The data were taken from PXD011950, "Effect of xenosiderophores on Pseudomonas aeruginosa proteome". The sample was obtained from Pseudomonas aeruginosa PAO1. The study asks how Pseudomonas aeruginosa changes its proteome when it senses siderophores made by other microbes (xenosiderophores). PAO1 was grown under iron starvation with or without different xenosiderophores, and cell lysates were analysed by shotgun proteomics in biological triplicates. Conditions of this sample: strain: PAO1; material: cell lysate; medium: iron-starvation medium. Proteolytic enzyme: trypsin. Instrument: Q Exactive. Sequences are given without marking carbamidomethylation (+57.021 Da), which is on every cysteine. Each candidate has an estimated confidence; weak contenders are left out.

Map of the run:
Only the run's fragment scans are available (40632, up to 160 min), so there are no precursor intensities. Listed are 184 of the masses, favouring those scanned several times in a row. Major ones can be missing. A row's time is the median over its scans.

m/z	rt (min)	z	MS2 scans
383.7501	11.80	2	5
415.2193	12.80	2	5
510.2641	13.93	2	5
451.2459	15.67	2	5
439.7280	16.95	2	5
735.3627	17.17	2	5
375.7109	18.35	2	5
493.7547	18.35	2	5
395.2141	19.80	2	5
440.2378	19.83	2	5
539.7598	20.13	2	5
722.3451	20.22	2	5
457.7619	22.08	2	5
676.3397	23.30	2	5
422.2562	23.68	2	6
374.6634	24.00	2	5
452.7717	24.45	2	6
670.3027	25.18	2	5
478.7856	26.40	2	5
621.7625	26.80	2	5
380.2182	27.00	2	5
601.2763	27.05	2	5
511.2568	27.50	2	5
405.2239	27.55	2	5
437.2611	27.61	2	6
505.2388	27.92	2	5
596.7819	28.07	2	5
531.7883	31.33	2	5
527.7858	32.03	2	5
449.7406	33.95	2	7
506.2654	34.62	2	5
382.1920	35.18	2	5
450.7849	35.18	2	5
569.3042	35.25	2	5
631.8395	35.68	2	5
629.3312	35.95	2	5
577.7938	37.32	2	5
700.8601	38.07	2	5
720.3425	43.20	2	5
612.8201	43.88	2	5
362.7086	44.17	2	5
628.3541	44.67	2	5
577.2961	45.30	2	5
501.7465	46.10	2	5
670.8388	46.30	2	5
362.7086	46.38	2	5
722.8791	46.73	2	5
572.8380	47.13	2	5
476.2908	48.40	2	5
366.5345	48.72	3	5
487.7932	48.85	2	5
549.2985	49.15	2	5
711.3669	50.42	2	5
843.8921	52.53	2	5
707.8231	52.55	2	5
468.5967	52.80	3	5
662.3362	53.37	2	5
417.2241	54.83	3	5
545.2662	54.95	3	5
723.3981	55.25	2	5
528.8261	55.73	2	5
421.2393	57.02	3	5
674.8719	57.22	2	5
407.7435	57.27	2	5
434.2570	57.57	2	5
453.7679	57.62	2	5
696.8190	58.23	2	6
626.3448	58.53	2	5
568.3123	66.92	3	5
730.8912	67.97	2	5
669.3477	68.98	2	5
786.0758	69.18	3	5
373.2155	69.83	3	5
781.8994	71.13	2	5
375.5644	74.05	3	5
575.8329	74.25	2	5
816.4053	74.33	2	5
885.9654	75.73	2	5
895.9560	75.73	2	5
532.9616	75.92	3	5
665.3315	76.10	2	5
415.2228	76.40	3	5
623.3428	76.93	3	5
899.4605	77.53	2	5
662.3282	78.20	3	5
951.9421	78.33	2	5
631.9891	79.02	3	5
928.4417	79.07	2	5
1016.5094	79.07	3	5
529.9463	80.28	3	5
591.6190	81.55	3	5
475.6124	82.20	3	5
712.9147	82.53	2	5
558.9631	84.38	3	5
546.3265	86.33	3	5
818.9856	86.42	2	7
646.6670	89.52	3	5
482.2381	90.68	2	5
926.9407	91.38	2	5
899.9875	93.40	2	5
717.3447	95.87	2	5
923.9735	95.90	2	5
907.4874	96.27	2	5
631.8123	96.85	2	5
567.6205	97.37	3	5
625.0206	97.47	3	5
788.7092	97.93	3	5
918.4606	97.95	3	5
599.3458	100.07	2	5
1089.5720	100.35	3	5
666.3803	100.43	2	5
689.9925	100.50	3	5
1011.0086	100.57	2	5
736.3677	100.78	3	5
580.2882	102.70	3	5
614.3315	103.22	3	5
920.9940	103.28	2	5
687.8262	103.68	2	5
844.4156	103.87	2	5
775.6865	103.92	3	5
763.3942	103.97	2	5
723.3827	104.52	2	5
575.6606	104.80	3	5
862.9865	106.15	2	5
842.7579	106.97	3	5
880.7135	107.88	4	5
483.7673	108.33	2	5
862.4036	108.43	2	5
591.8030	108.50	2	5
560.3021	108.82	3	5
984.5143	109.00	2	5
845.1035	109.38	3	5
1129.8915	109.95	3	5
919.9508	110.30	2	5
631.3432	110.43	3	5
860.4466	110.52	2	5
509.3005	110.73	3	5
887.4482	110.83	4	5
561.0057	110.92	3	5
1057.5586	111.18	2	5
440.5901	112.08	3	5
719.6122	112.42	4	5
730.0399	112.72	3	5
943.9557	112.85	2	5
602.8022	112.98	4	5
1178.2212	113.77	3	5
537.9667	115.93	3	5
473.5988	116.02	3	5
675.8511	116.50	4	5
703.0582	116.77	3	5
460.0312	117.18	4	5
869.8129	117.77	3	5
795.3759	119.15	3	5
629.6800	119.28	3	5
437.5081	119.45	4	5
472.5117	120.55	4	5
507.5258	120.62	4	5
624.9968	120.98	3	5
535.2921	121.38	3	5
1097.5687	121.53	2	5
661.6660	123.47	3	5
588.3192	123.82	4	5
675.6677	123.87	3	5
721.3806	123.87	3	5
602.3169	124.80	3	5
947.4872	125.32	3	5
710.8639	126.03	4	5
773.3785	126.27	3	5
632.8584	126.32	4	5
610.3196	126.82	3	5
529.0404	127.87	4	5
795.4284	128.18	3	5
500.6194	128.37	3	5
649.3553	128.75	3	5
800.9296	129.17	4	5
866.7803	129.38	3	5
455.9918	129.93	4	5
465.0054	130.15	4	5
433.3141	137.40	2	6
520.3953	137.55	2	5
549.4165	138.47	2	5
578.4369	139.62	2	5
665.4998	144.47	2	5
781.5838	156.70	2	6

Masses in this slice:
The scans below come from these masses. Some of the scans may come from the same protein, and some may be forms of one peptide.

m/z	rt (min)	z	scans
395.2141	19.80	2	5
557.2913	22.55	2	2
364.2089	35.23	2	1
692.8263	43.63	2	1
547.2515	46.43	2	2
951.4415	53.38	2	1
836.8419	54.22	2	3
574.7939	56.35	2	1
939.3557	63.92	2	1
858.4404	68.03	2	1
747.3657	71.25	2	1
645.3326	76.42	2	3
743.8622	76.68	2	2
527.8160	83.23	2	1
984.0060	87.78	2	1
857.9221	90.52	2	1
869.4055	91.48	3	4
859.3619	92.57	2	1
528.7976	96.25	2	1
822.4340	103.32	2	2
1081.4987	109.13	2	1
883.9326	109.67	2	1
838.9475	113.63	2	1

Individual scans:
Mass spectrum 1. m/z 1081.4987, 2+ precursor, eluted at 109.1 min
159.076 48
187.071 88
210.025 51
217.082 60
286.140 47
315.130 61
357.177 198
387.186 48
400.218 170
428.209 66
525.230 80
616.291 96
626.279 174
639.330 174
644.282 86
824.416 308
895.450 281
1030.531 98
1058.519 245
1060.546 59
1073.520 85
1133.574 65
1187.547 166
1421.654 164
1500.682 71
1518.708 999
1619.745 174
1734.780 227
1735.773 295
Assigned peaks: y5 (639.33), y7 (824.42), y8 (895.45), y9 (1058.52), y10 (1187.55), y12 (1421.65), y13 (1518.71), y14 (1619.75), y15 (1734.78), b2 (187.07), b4 (315.13), b5 (428.21), b7 (644.28), y13-H2O (1500.68), b6-H2O (525.23), b7-H2O (626.28), a2 (159.08), a5 (400.22), a7 (616.29), internal DT (217.08), internal GLD (286.14), internal AGLD (357.18), internal GLDT (387.19), y15 iso1 (1735.77)
Suggested sequence: GEAGLDTPSFEYAGQSYELK (confidence 0.99)

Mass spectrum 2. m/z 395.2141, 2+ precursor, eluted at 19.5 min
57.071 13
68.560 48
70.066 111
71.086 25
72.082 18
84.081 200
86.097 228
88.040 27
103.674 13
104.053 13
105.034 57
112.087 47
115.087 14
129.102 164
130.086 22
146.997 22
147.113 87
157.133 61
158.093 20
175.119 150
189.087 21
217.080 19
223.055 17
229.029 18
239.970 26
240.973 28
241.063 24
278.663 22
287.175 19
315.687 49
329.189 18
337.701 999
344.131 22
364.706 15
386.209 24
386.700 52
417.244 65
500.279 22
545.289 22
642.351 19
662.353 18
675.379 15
Assigned peaks: none
Suggested sequence: unidentified

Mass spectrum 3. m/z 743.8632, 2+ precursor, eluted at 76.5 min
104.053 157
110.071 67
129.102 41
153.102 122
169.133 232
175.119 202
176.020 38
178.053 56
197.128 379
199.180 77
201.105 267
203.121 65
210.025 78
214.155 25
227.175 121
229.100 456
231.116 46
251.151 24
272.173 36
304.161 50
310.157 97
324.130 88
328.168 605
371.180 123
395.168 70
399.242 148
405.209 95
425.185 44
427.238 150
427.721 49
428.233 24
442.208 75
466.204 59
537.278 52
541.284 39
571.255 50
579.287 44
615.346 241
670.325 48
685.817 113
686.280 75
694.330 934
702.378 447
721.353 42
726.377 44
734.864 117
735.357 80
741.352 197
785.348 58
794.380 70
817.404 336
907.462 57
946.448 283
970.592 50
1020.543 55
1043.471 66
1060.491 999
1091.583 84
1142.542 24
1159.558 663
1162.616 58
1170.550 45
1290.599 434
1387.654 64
Assigned peaks: y1 (175.12), y2 (304.16), y3 (405.21), y5 (615.35), y6 (702.38), y7 (817.40), y8 (946.45), y9 (1060.49), y10 (1159.56), y11 (1290.60), y12 (1387.65), y12^2 (694.33), b2 (197.13), b3 (328.17), b4 (427.24), b5 (541.28), b6 (670.33), b7 (785.35), y9-NH3 (1043.47), y10-NH3 (1142.54), y12-NH3^2 (685.82), b3-H2O (310.16), a2 (169.13), a4 (399.24), precursor-H2O^2 (734.86), precursor-NH3^2 (735.36), internal PM-CO (201.11), internal MV-CO (203.12), internal PM (229.10), internal MV (231.12), internal PMVN (442.21), internal PMVNE (571.26), internal PMVNED (686.28), immonium M (104.05)
Suggested sequence: VPMVNEDSPITER (confidence 0.99)
Likely also present: GEHAALLAADGAYAR (2+), giving b3 (324.13), b4 (395.17), b5 (466.20), y5 (537.28), b6 (579.29), y8 (794.38), y9 (907.46), y10 (1020.54), y11 (1091.58), y12 (1162.62)

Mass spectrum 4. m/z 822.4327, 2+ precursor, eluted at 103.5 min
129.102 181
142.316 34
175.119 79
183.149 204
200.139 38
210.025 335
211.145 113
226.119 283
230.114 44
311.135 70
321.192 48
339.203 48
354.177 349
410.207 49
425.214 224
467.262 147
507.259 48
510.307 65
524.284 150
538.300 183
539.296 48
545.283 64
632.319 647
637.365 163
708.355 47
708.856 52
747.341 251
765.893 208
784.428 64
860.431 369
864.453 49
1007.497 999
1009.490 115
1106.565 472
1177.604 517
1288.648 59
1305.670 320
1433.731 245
Assigned peaks: y1 (175.12), y5 (545.28), y6 (632.32), y7 (747.34), y8 (860.43), y9 (1007.50), y10 (1106.57), y11 (1177.60), y12 (1305.67), y13 (1433.73), y14^2 (765.89), b2 (211.15), b3 (339.20), b4 (467.26), b5 (538.30), b6 (637.37), b7 (784.43), y12-NH3 (1288.65), y13-H2O^2 (708.36), y13-NH3^2 (708.86), b3-H2O (321.19), a2 (183.15), a5 (510.31), internal PQ (226.12), internal PQQ (354.18), internal PQQA (425.21), internal PQQAV (524.28)
Suggested sequence: LPQQAVFLDSPMAAR (confidence 0.99)

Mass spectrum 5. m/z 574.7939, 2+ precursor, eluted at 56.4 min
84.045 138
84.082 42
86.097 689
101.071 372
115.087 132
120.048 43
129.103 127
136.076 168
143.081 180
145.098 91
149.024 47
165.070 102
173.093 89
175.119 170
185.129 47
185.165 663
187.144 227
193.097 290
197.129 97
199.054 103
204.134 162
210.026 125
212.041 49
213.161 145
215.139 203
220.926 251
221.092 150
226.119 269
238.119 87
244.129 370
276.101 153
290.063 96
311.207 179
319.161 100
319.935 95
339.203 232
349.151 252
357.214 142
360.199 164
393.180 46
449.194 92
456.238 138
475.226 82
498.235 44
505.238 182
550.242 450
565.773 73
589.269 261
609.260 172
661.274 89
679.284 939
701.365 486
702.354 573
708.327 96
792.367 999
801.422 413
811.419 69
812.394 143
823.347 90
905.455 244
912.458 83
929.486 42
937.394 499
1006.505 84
Assigned peaks: y1 (175.12), y3 (449.19), y4 (550.24), y5 (679.28), y6 (792.37), y7 (905.46), y8 (1006.51), b2 (143.08), b3 (244.13), b4 (357.21), y5-H2O (661.27), b3-H2O (226.12), b4-H2O (339.20), a2 (115.09), immonium E-H2O (84.05), immonium L/I (86.10)
Suggested sequence: AATLLETCNR (confidence 0.90)
Likely also present: VINDVSEMDK (2+), giving b2 (213.16), y3 (393.18), y5 (609.26), y6 (708.33), y7 (823.35), y8 (937.39)

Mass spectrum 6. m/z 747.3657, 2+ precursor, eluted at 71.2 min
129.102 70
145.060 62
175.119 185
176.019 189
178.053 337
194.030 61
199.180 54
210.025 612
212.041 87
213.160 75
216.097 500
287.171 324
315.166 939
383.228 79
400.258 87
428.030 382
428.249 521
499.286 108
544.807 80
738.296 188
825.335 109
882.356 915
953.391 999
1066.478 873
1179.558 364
Assigned peaks: y1 (175.12), y7 (738.30), y8 (825.34), y9 (882.36), y10 (953.39), y11 (1066.48), y12 (1179.56), b2 (145.06), b3 (216.10), b4 (315.17), b5 (428.25), a4 (287.17), a5 (400.26), internal VI (213.16)
Suggested sequence: SGAVIIAGSGMCTGGR (confidence 0.99)

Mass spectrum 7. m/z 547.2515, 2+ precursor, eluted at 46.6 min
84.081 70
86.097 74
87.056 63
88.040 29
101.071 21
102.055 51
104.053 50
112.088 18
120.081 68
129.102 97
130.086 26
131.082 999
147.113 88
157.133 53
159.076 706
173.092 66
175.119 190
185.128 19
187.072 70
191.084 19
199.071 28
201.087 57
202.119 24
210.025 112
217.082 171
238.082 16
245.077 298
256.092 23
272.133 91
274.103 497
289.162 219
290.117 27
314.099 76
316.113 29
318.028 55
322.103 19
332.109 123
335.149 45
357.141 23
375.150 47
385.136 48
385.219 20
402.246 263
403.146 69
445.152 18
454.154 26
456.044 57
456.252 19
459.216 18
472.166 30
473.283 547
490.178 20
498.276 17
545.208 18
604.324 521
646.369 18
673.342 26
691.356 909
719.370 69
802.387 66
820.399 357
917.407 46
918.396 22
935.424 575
Assigned peaks: y1 (175.12), y2 (289.16), y3 (402.25), y4 (473.28), y5 (604.32), y6 (691.36), y7 (820.40), y8 (935.42), b2 (159.08), b3 (274.10), b4 (403.15), b5 (490.18), y2-NH3 (272.13), y3-NH3 (385.22), y4-NH3 (456.25), y6-H2O (673.34), y7-H2O (802.39), y8-H2O (917.41), y8-NH3 (918.40), y8-H2O^2 (459.22), b3-H2O (256.09), b4-H2O (385.14), b5-H2O (472.17), a2 (131.08), a4 (375.15), internal AI-CO (157.13), internal AI (185.13), internal AD (187.07), internal ES-H2O (199.07), internal ES (217.08), internal DE (245.08), internal SMA (290.12), internal DES-H2O (314.10), internal ADE (316.11), internal DES (332.11), immonium L/I (86.10), immonium N (87.06), immonium D (88.04), immonium E (102.06), immonium M (104.05), immonium R-NH3 (112.09)
Suggested sequence: SADESMAINR (confidence 0.99)

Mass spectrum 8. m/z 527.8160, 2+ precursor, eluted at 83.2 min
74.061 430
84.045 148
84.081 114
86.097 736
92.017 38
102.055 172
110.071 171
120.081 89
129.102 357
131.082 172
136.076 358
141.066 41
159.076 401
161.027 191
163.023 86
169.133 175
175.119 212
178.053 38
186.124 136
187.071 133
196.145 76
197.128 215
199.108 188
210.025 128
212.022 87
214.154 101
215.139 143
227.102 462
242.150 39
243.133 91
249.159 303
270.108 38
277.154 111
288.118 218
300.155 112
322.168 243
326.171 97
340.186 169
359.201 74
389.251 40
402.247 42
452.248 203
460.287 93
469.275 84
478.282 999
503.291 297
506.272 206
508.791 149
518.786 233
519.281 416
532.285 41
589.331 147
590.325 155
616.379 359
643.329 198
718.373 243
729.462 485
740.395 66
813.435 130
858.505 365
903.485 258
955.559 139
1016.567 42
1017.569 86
Assigned peaks: y1 (175.12), y3 (402.25), y4 (503.29), y5 (616.38), y6 (729.46), y7 (858.51), y8 (955.56), y8^2 (478.28), b2 (197.13), b3 (326.17), y8-H2O^2 (469.28), a2 (169.13), internal PEL (340.19), immonium T (74.06), immonium E-H2O (84.05), immonium L/I (86.10), immonium E (102.06)
Suggested sequence: VPELLTQVR (confidence 0.99)
Likely also present: TGELYIGKEEATLR (3+), giving b2 (159.08), b3 (288.12), y3 (389.25), y4 (460.29), y5 (589.33), y6 (718.37), y8 (903.49), y9 (1016.57)

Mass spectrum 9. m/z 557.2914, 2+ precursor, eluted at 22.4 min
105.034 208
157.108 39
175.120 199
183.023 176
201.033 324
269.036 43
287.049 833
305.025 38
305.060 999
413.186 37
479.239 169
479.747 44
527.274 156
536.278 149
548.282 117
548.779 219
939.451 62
Assigned peaks: none
Suggested sequence: no confident match

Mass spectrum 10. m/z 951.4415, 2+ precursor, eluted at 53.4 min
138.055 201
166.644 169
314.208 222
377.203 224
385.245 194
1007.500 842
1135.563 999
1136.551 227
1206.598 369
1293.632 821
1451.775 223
Assigned peaks: y3 (377.20), y10 (1007.50), y12 (1135.56), y13 (1206.60), y14 (1293.63)
Suggested sequence: ESTYQSAGAGGSTSQITEK (confidence 0.90)

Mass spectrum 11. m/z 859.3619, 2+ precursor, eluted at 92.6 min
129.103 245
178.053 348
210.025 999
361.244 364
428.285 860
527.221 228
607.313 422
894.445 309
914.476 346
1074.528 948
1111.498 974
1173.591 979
Assigned peaks: y3 (361.24), y5 (607.31), y8 (894.45), y10 (1111.50), y1-H2O (129.10)
Suggested sequence: FGGGCQGCGMVDMTLK (confidence 0.90)

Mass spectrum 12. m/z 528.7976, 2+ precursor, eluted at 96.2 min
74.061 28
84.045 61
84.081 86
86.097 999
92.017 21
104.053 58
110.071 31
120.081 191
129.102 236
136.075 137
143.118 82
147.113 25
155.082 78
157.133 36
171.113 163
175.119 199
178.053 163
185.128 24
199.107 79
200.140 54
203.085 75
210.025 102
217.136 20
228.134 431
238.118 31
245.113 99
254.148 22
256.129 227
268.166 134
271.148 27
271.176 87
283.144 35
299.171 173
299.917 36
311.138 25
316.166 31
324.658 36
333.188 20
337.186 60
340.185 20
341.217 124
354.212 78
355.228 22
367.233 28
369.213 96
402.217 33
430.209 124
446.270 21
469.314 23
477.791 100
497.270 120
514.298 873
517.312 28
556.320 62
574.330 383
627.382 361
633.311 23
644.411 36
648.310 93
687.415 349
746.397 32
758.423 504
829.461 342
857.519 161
Assigned peaks: y1 (175.12), y4 (514.30), y5 (627.38), y6 (758.42), y7 (829.46), b3 (228.13), b4 (299.17), b5 (430.21), y4-NH3 (497.27), a3 (200.14), a4 (271.18), a5 (402.22), internal GL-CO (143.12), internal LA-CO (157.13), internal GL (171.11), internal LA (185.13), internal AM (203.09), internal LAM (316.17), internal PLE (340.19), immonium E-H2O (84.05), immonium L/I (86.10), immonium M (104.05)
Suggested sequence: GGLAMIPLER (confidence 0.99)
Likely also present: TPGIIGAITGR (2+), giving b2 (199.11), b3 (256.13), y3 (333.19), b4 (369.21), y4 (446.27), y5 (517.31), y6 (574.33), y7 (687.42), y9 (857.52)

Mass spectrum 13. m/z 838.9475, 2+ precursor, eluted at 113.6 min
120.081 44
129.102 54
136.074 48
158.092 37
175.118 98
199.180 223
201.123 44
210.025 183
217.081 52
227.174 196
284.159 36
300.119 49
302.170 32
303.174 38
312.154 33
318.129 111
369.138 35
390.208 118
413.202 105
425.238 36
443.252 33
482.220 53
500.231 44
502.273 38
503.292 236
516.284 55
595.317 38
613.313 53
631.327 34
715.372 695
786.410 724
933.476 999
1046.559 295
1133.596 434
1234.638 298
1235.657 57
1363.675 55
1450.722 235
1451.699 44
Assigned peaks: y1 (175.12), y2 (303.17), y3 (390.21), y4 (503.29), y6 (715.37), y7 (786.41), y8 (933.48), y9 (1046.56), y10 (1133.60), y11 (1234.64), y12 (1363.68), y13 (1450.72), b2 (227.17), b4 (443.25), b6 (631.33), y1-NH3 (158.09), b4-H2O (425.24), b6-H2O (613.31), a2 (199.18), internal LS (201.12), internal SE (217.08), internal TSL-H2O (284.16), internal SET-H2O (300.12), internal TSL (302.17), internal SET (318.13), internal PDLS (413.20), immonium F (120.08)
Suggested sequence: LLSETSLFAPDLSQR (confidence 0.99)

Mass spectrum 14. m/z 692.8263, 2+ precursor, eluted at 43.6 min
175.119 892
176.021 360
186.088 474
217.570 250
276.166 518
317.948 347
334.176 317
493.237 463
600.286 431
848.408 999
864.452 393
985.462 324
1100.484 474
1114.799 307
Assigned peaks: y1 (175.12), y2 (276.17), y8 (848.41), y9 (985.46), y9^2 (493.24), y10 (1100.48), y11^2 (600.29), b2 (186.09)
Suggested sequence: NAVDHGIESGETR (confidence 0.99)

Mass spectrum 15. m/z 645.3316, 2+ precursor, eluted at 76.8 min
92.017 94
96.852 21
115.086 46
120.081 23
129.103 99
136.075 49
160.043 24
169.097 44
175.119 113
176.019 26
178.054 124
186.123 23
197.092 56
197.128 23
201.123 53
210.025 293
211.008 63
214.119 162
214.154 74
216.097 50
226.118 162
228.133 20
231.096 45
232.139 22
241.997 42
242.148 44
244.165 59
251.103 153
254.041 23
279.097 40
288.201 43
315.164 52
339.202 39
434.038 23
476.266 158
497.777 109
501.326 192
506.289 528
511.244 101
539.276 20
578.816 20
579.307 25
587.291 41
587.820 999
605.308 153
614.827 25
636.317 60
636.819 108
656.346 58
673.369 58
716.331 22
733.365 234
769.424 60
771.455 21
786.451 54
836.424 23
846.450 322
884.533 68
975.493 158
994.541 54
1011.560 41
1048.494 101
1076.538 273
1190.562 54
Assigned peaks: y1 (175.12), y4 (476.27), y5 (605.31), y6 (733.37), y7 (846.45), y8 (975.49), y9 (1076.54), b2 (214.12), b3 (315.16), y5-H2O (587.29), b2-NH3 (197.09), a2 (186.12), precursor-NH3^2 (636.82)
Suggested sequence: VNTELQEGLMR (confidence 0.99)

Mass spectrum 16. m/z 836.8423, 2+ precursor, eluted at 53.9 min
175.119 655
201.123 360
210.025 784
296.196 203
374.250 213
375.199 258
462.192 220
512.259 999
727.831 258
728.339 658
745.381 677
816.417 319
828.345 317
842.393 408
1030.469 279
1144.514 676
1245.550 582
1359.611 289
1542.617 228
Assigned peaks: none
Suggested sequence: not identified

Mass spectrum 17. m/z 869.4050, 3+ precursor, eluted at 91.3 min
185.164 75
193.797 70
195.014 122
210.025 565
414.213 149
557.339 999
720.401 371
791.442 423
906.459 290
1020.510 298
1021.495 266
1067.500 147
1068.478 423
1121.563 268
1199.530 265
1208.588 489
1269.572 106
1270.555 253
Assigned peaks: none
Suggested sequence: none found

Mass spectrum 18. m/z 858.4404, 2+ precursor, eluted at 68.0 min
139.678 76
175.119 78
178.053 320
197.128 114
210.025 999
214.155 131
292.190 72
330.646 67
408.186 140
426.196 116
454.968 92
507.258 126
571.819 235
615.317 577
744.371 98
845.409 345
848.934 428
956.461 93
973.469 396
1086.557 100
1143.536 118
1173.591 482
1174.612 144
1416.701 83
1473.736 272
Assigned peaks: y1 (175.12), y6 (615.32), y7 (744.37), y8 (845.41), y9 (973.47), y10 (1086.56), y11 (1173.59), y14 (1416.70), y15 (1473.74), y9-NH3 (956.46), b5-NH3 (426.20), a2 (214.16), precursor-H2O^2 (848.93)
Suggested sequence: QLGGSVSIQTEPGQGTR as its M+1 isotope (confidence 0.99)

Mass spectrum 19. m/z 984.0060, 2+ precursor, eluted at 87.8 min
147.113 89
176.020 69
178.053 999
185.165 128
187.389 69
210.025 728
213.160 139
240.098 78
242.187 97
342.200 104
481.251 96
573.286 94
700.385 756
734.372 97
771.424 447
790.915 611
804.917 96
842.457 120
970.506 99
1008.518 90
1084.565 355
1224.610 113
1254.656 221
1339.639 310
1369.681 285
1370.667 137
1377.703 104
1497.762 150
Assigned peaks: y1 (147.11), y6 (700.39), y7 (771.42), y8 (842.46), y9 (970.51), y10 (1084.57), y12 (1254.66), y13 (1369.68), y15 (1497.76), b2 (213.16), b3 (342.20), a2 (185.17)
Suggested sequence: LVEQGADGLNQAAPDELVK (confidence 0.99)

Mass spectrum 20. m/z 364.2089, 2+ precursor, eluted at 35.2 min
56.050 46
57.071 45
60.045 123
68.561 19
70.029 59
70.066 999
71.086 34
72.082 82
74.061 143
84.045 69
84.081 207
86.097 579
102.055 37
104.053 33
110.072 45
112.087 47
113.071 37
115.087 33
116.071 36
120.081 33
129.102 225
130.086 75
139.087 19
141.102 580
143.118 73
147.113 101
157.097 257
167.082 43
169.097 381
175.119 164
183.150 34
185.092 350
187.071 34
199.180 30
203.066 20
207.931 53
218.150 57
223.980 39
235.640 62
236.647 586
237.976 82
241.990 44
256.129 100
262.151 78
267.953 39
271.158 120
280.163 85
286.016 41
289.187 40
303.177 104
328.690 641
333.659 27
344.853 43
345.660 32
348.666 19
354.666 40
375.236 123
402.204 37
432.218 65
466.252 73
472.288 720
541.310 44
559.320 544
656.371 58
Assigned peaks: y1 (175.12), y2 (262.15), y3 (375.24), y4 (472.29), y4^2 (236.65), y5 (559.32), y5^2 (280.16), y6 (656.37), y6^2 (328.69), b2 (169.10), b3 (256.13), y5-H2O (541.31), y5-H2O^2 (271.16), a2 (141.10), internal PS-CO (157.10), internal PS-H2O (167.08), internal PS (185.09), immonium S (60.05), immonium P (70.07), immonium L/I (86.10), immonium R-NH3 (112.09)
Suggested sequence: APSPLSR (confidence 0.99)

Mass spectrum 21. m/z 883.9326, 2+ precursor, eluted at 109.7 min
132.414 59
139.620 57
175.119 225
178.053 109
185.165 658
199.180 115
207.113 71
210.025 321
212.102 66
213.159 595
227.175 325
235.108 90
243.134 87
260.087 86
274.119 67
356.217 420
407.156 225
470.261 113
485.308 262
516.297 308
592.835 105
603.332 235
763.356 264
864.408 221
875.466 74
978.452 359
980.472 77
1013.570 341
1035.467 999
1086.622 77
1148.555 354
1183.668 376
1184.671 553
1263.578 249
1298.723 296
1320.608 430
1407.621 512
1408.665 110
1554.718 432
Assigned peaks: y1 (175.12), y4 (516.30), y5 (603.33), y6 (763.36), y7 (864.41), y8 (978.45), y9 (1035.47), y10 (1148.56), y11 (1263.58), y12 (1320.61), y13 (1407.62), y14 (1554.72), b2 (213.16), a2 (185.17), internal FS-CO (207.11), internal FS (235.11), internal SGD (260.09), internal FSGD (407.16)
Suggested sequence: LVFSGDLGNTCSPLMR (confidence 0.99)

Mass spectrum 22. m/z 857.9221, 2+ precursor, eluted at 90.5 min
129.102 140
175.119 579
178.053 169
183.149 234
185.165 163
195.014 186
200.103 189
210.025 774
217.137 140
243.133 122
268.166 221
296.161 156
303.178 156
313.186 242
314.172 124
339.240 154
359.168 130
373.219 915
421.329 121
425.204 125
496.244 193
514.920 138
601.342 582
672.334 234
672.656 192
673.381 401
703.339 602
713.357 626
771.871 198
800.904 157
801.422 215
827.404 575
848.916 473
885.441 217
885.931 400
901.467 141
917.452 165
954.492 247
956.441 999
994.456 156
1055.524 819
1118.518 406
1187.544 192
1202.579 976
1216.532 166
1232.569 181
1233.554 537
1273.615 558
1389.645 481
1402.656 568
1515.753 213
Assigned peaks: y1 (175.12), y3 (373.22), y6 (713.36), y7 (827.40), y8 (956.44), y10 (1202.58), y11 (1273.62), y12 (1402.66), y13 (1515.75), b2 (200.10), b3 (313.19), b3-NH3 (296.16), b4-NH3 (425.20), b5-NH3 (496.24), precursor-H2O^2 (848.92), internal LE (243.13), internal ALE (314.17)
Suggested sequence: QALEAFVENPQDPTR (confidence 0.99)

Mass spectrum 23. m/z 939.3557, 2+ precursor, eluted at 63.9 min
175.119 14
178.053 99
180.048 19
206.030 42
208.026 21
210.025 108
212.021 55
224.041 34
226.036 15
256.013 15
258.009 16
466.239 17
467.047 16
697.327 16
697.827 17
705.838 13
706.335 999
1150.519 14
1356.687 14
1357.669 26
Assigned peaks: none
Suggested sequence: not identified

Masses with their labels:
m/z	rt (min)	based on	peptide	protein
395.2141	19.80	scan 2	no label	-
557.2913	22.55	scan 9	no label	-
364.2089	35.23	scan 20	APSPLSR	MBL fold metallo-hydrolase (Q9HY12)
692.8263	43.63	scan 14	NAVDHGIESGETR	chpA
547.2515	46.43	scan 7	SADESMAINR	MBL fold metallo-hydrolase (Q9HY12)
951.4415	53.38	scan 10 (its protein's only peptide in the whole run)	ESTYQSAGAGGSTSQITEK	fapF (rests on one peptide)
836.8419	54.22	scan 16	no label	-
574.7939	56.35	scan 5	AATLLETCNR	chpA
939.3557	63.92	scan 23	no label	-
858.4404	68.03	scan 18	QLGGSVSIQTEPGQGTR as its M+1 isotope	chpA
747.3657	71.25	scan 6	SGAVIIAGSGMCTGGR	MBL fold metallo-hydrolase (Q9HY12)
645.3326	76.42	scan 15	VNTELQEGLMR	chpA
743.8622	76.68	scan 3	VPMVNEDSPITER	nfuA
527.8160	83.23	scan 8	VPELLTQVR	chpA
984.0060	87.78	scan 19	LVEQGADGLNQAAPDELVK	chpA
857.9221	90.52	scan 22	QALEAFVENPQDPTR	chpA
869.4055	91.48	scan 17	no label	-
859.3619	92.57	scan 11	FGGGCQGCGMVDMTLK	nfuA
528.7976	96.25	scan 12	GGLAMIPLER	chpA
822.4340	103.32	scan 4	LPQQAVFLDSPMAAR	MBL fold metallo-hydrolase (Q9HY12)
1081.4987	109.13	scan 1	GEAGLDTPSFEYAGQSYELK	chpA
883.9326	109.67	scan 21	LVFSGDLGNTCSPLMR	MBL fold metallo-hydrolase (Q9HY12)
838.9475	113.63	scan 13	LLSETSLFAPDLSQR	chpA

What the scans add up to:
- Scans 1, 5, 8, 12, 13, 14, 15, 18, 19 and 22: 10 peptides of Chemotaxis protein CheA (chpA, Q9I696). These scans cover residues 26-40, 132-146, 249-267, 471-499, 1979-1989, 2046-2058, 2151-2167 and 2217-2236 of its 2472 residues.
- Scans 3 and 11: 2 peptides of Fe/S biogenesis protein NfuA (nfuA, Q9I2P8). These scans cover residues 101-113 and 148-163 of its 194 residues.
- Scans 4, 6, 7, 20 and 21: 5 peptides of MBL fold metallo-hydrolase (PA3614, Q9HY12). These scans cover residues 184-206, 271-285, 325-334 and 337-352 of its 467 residues.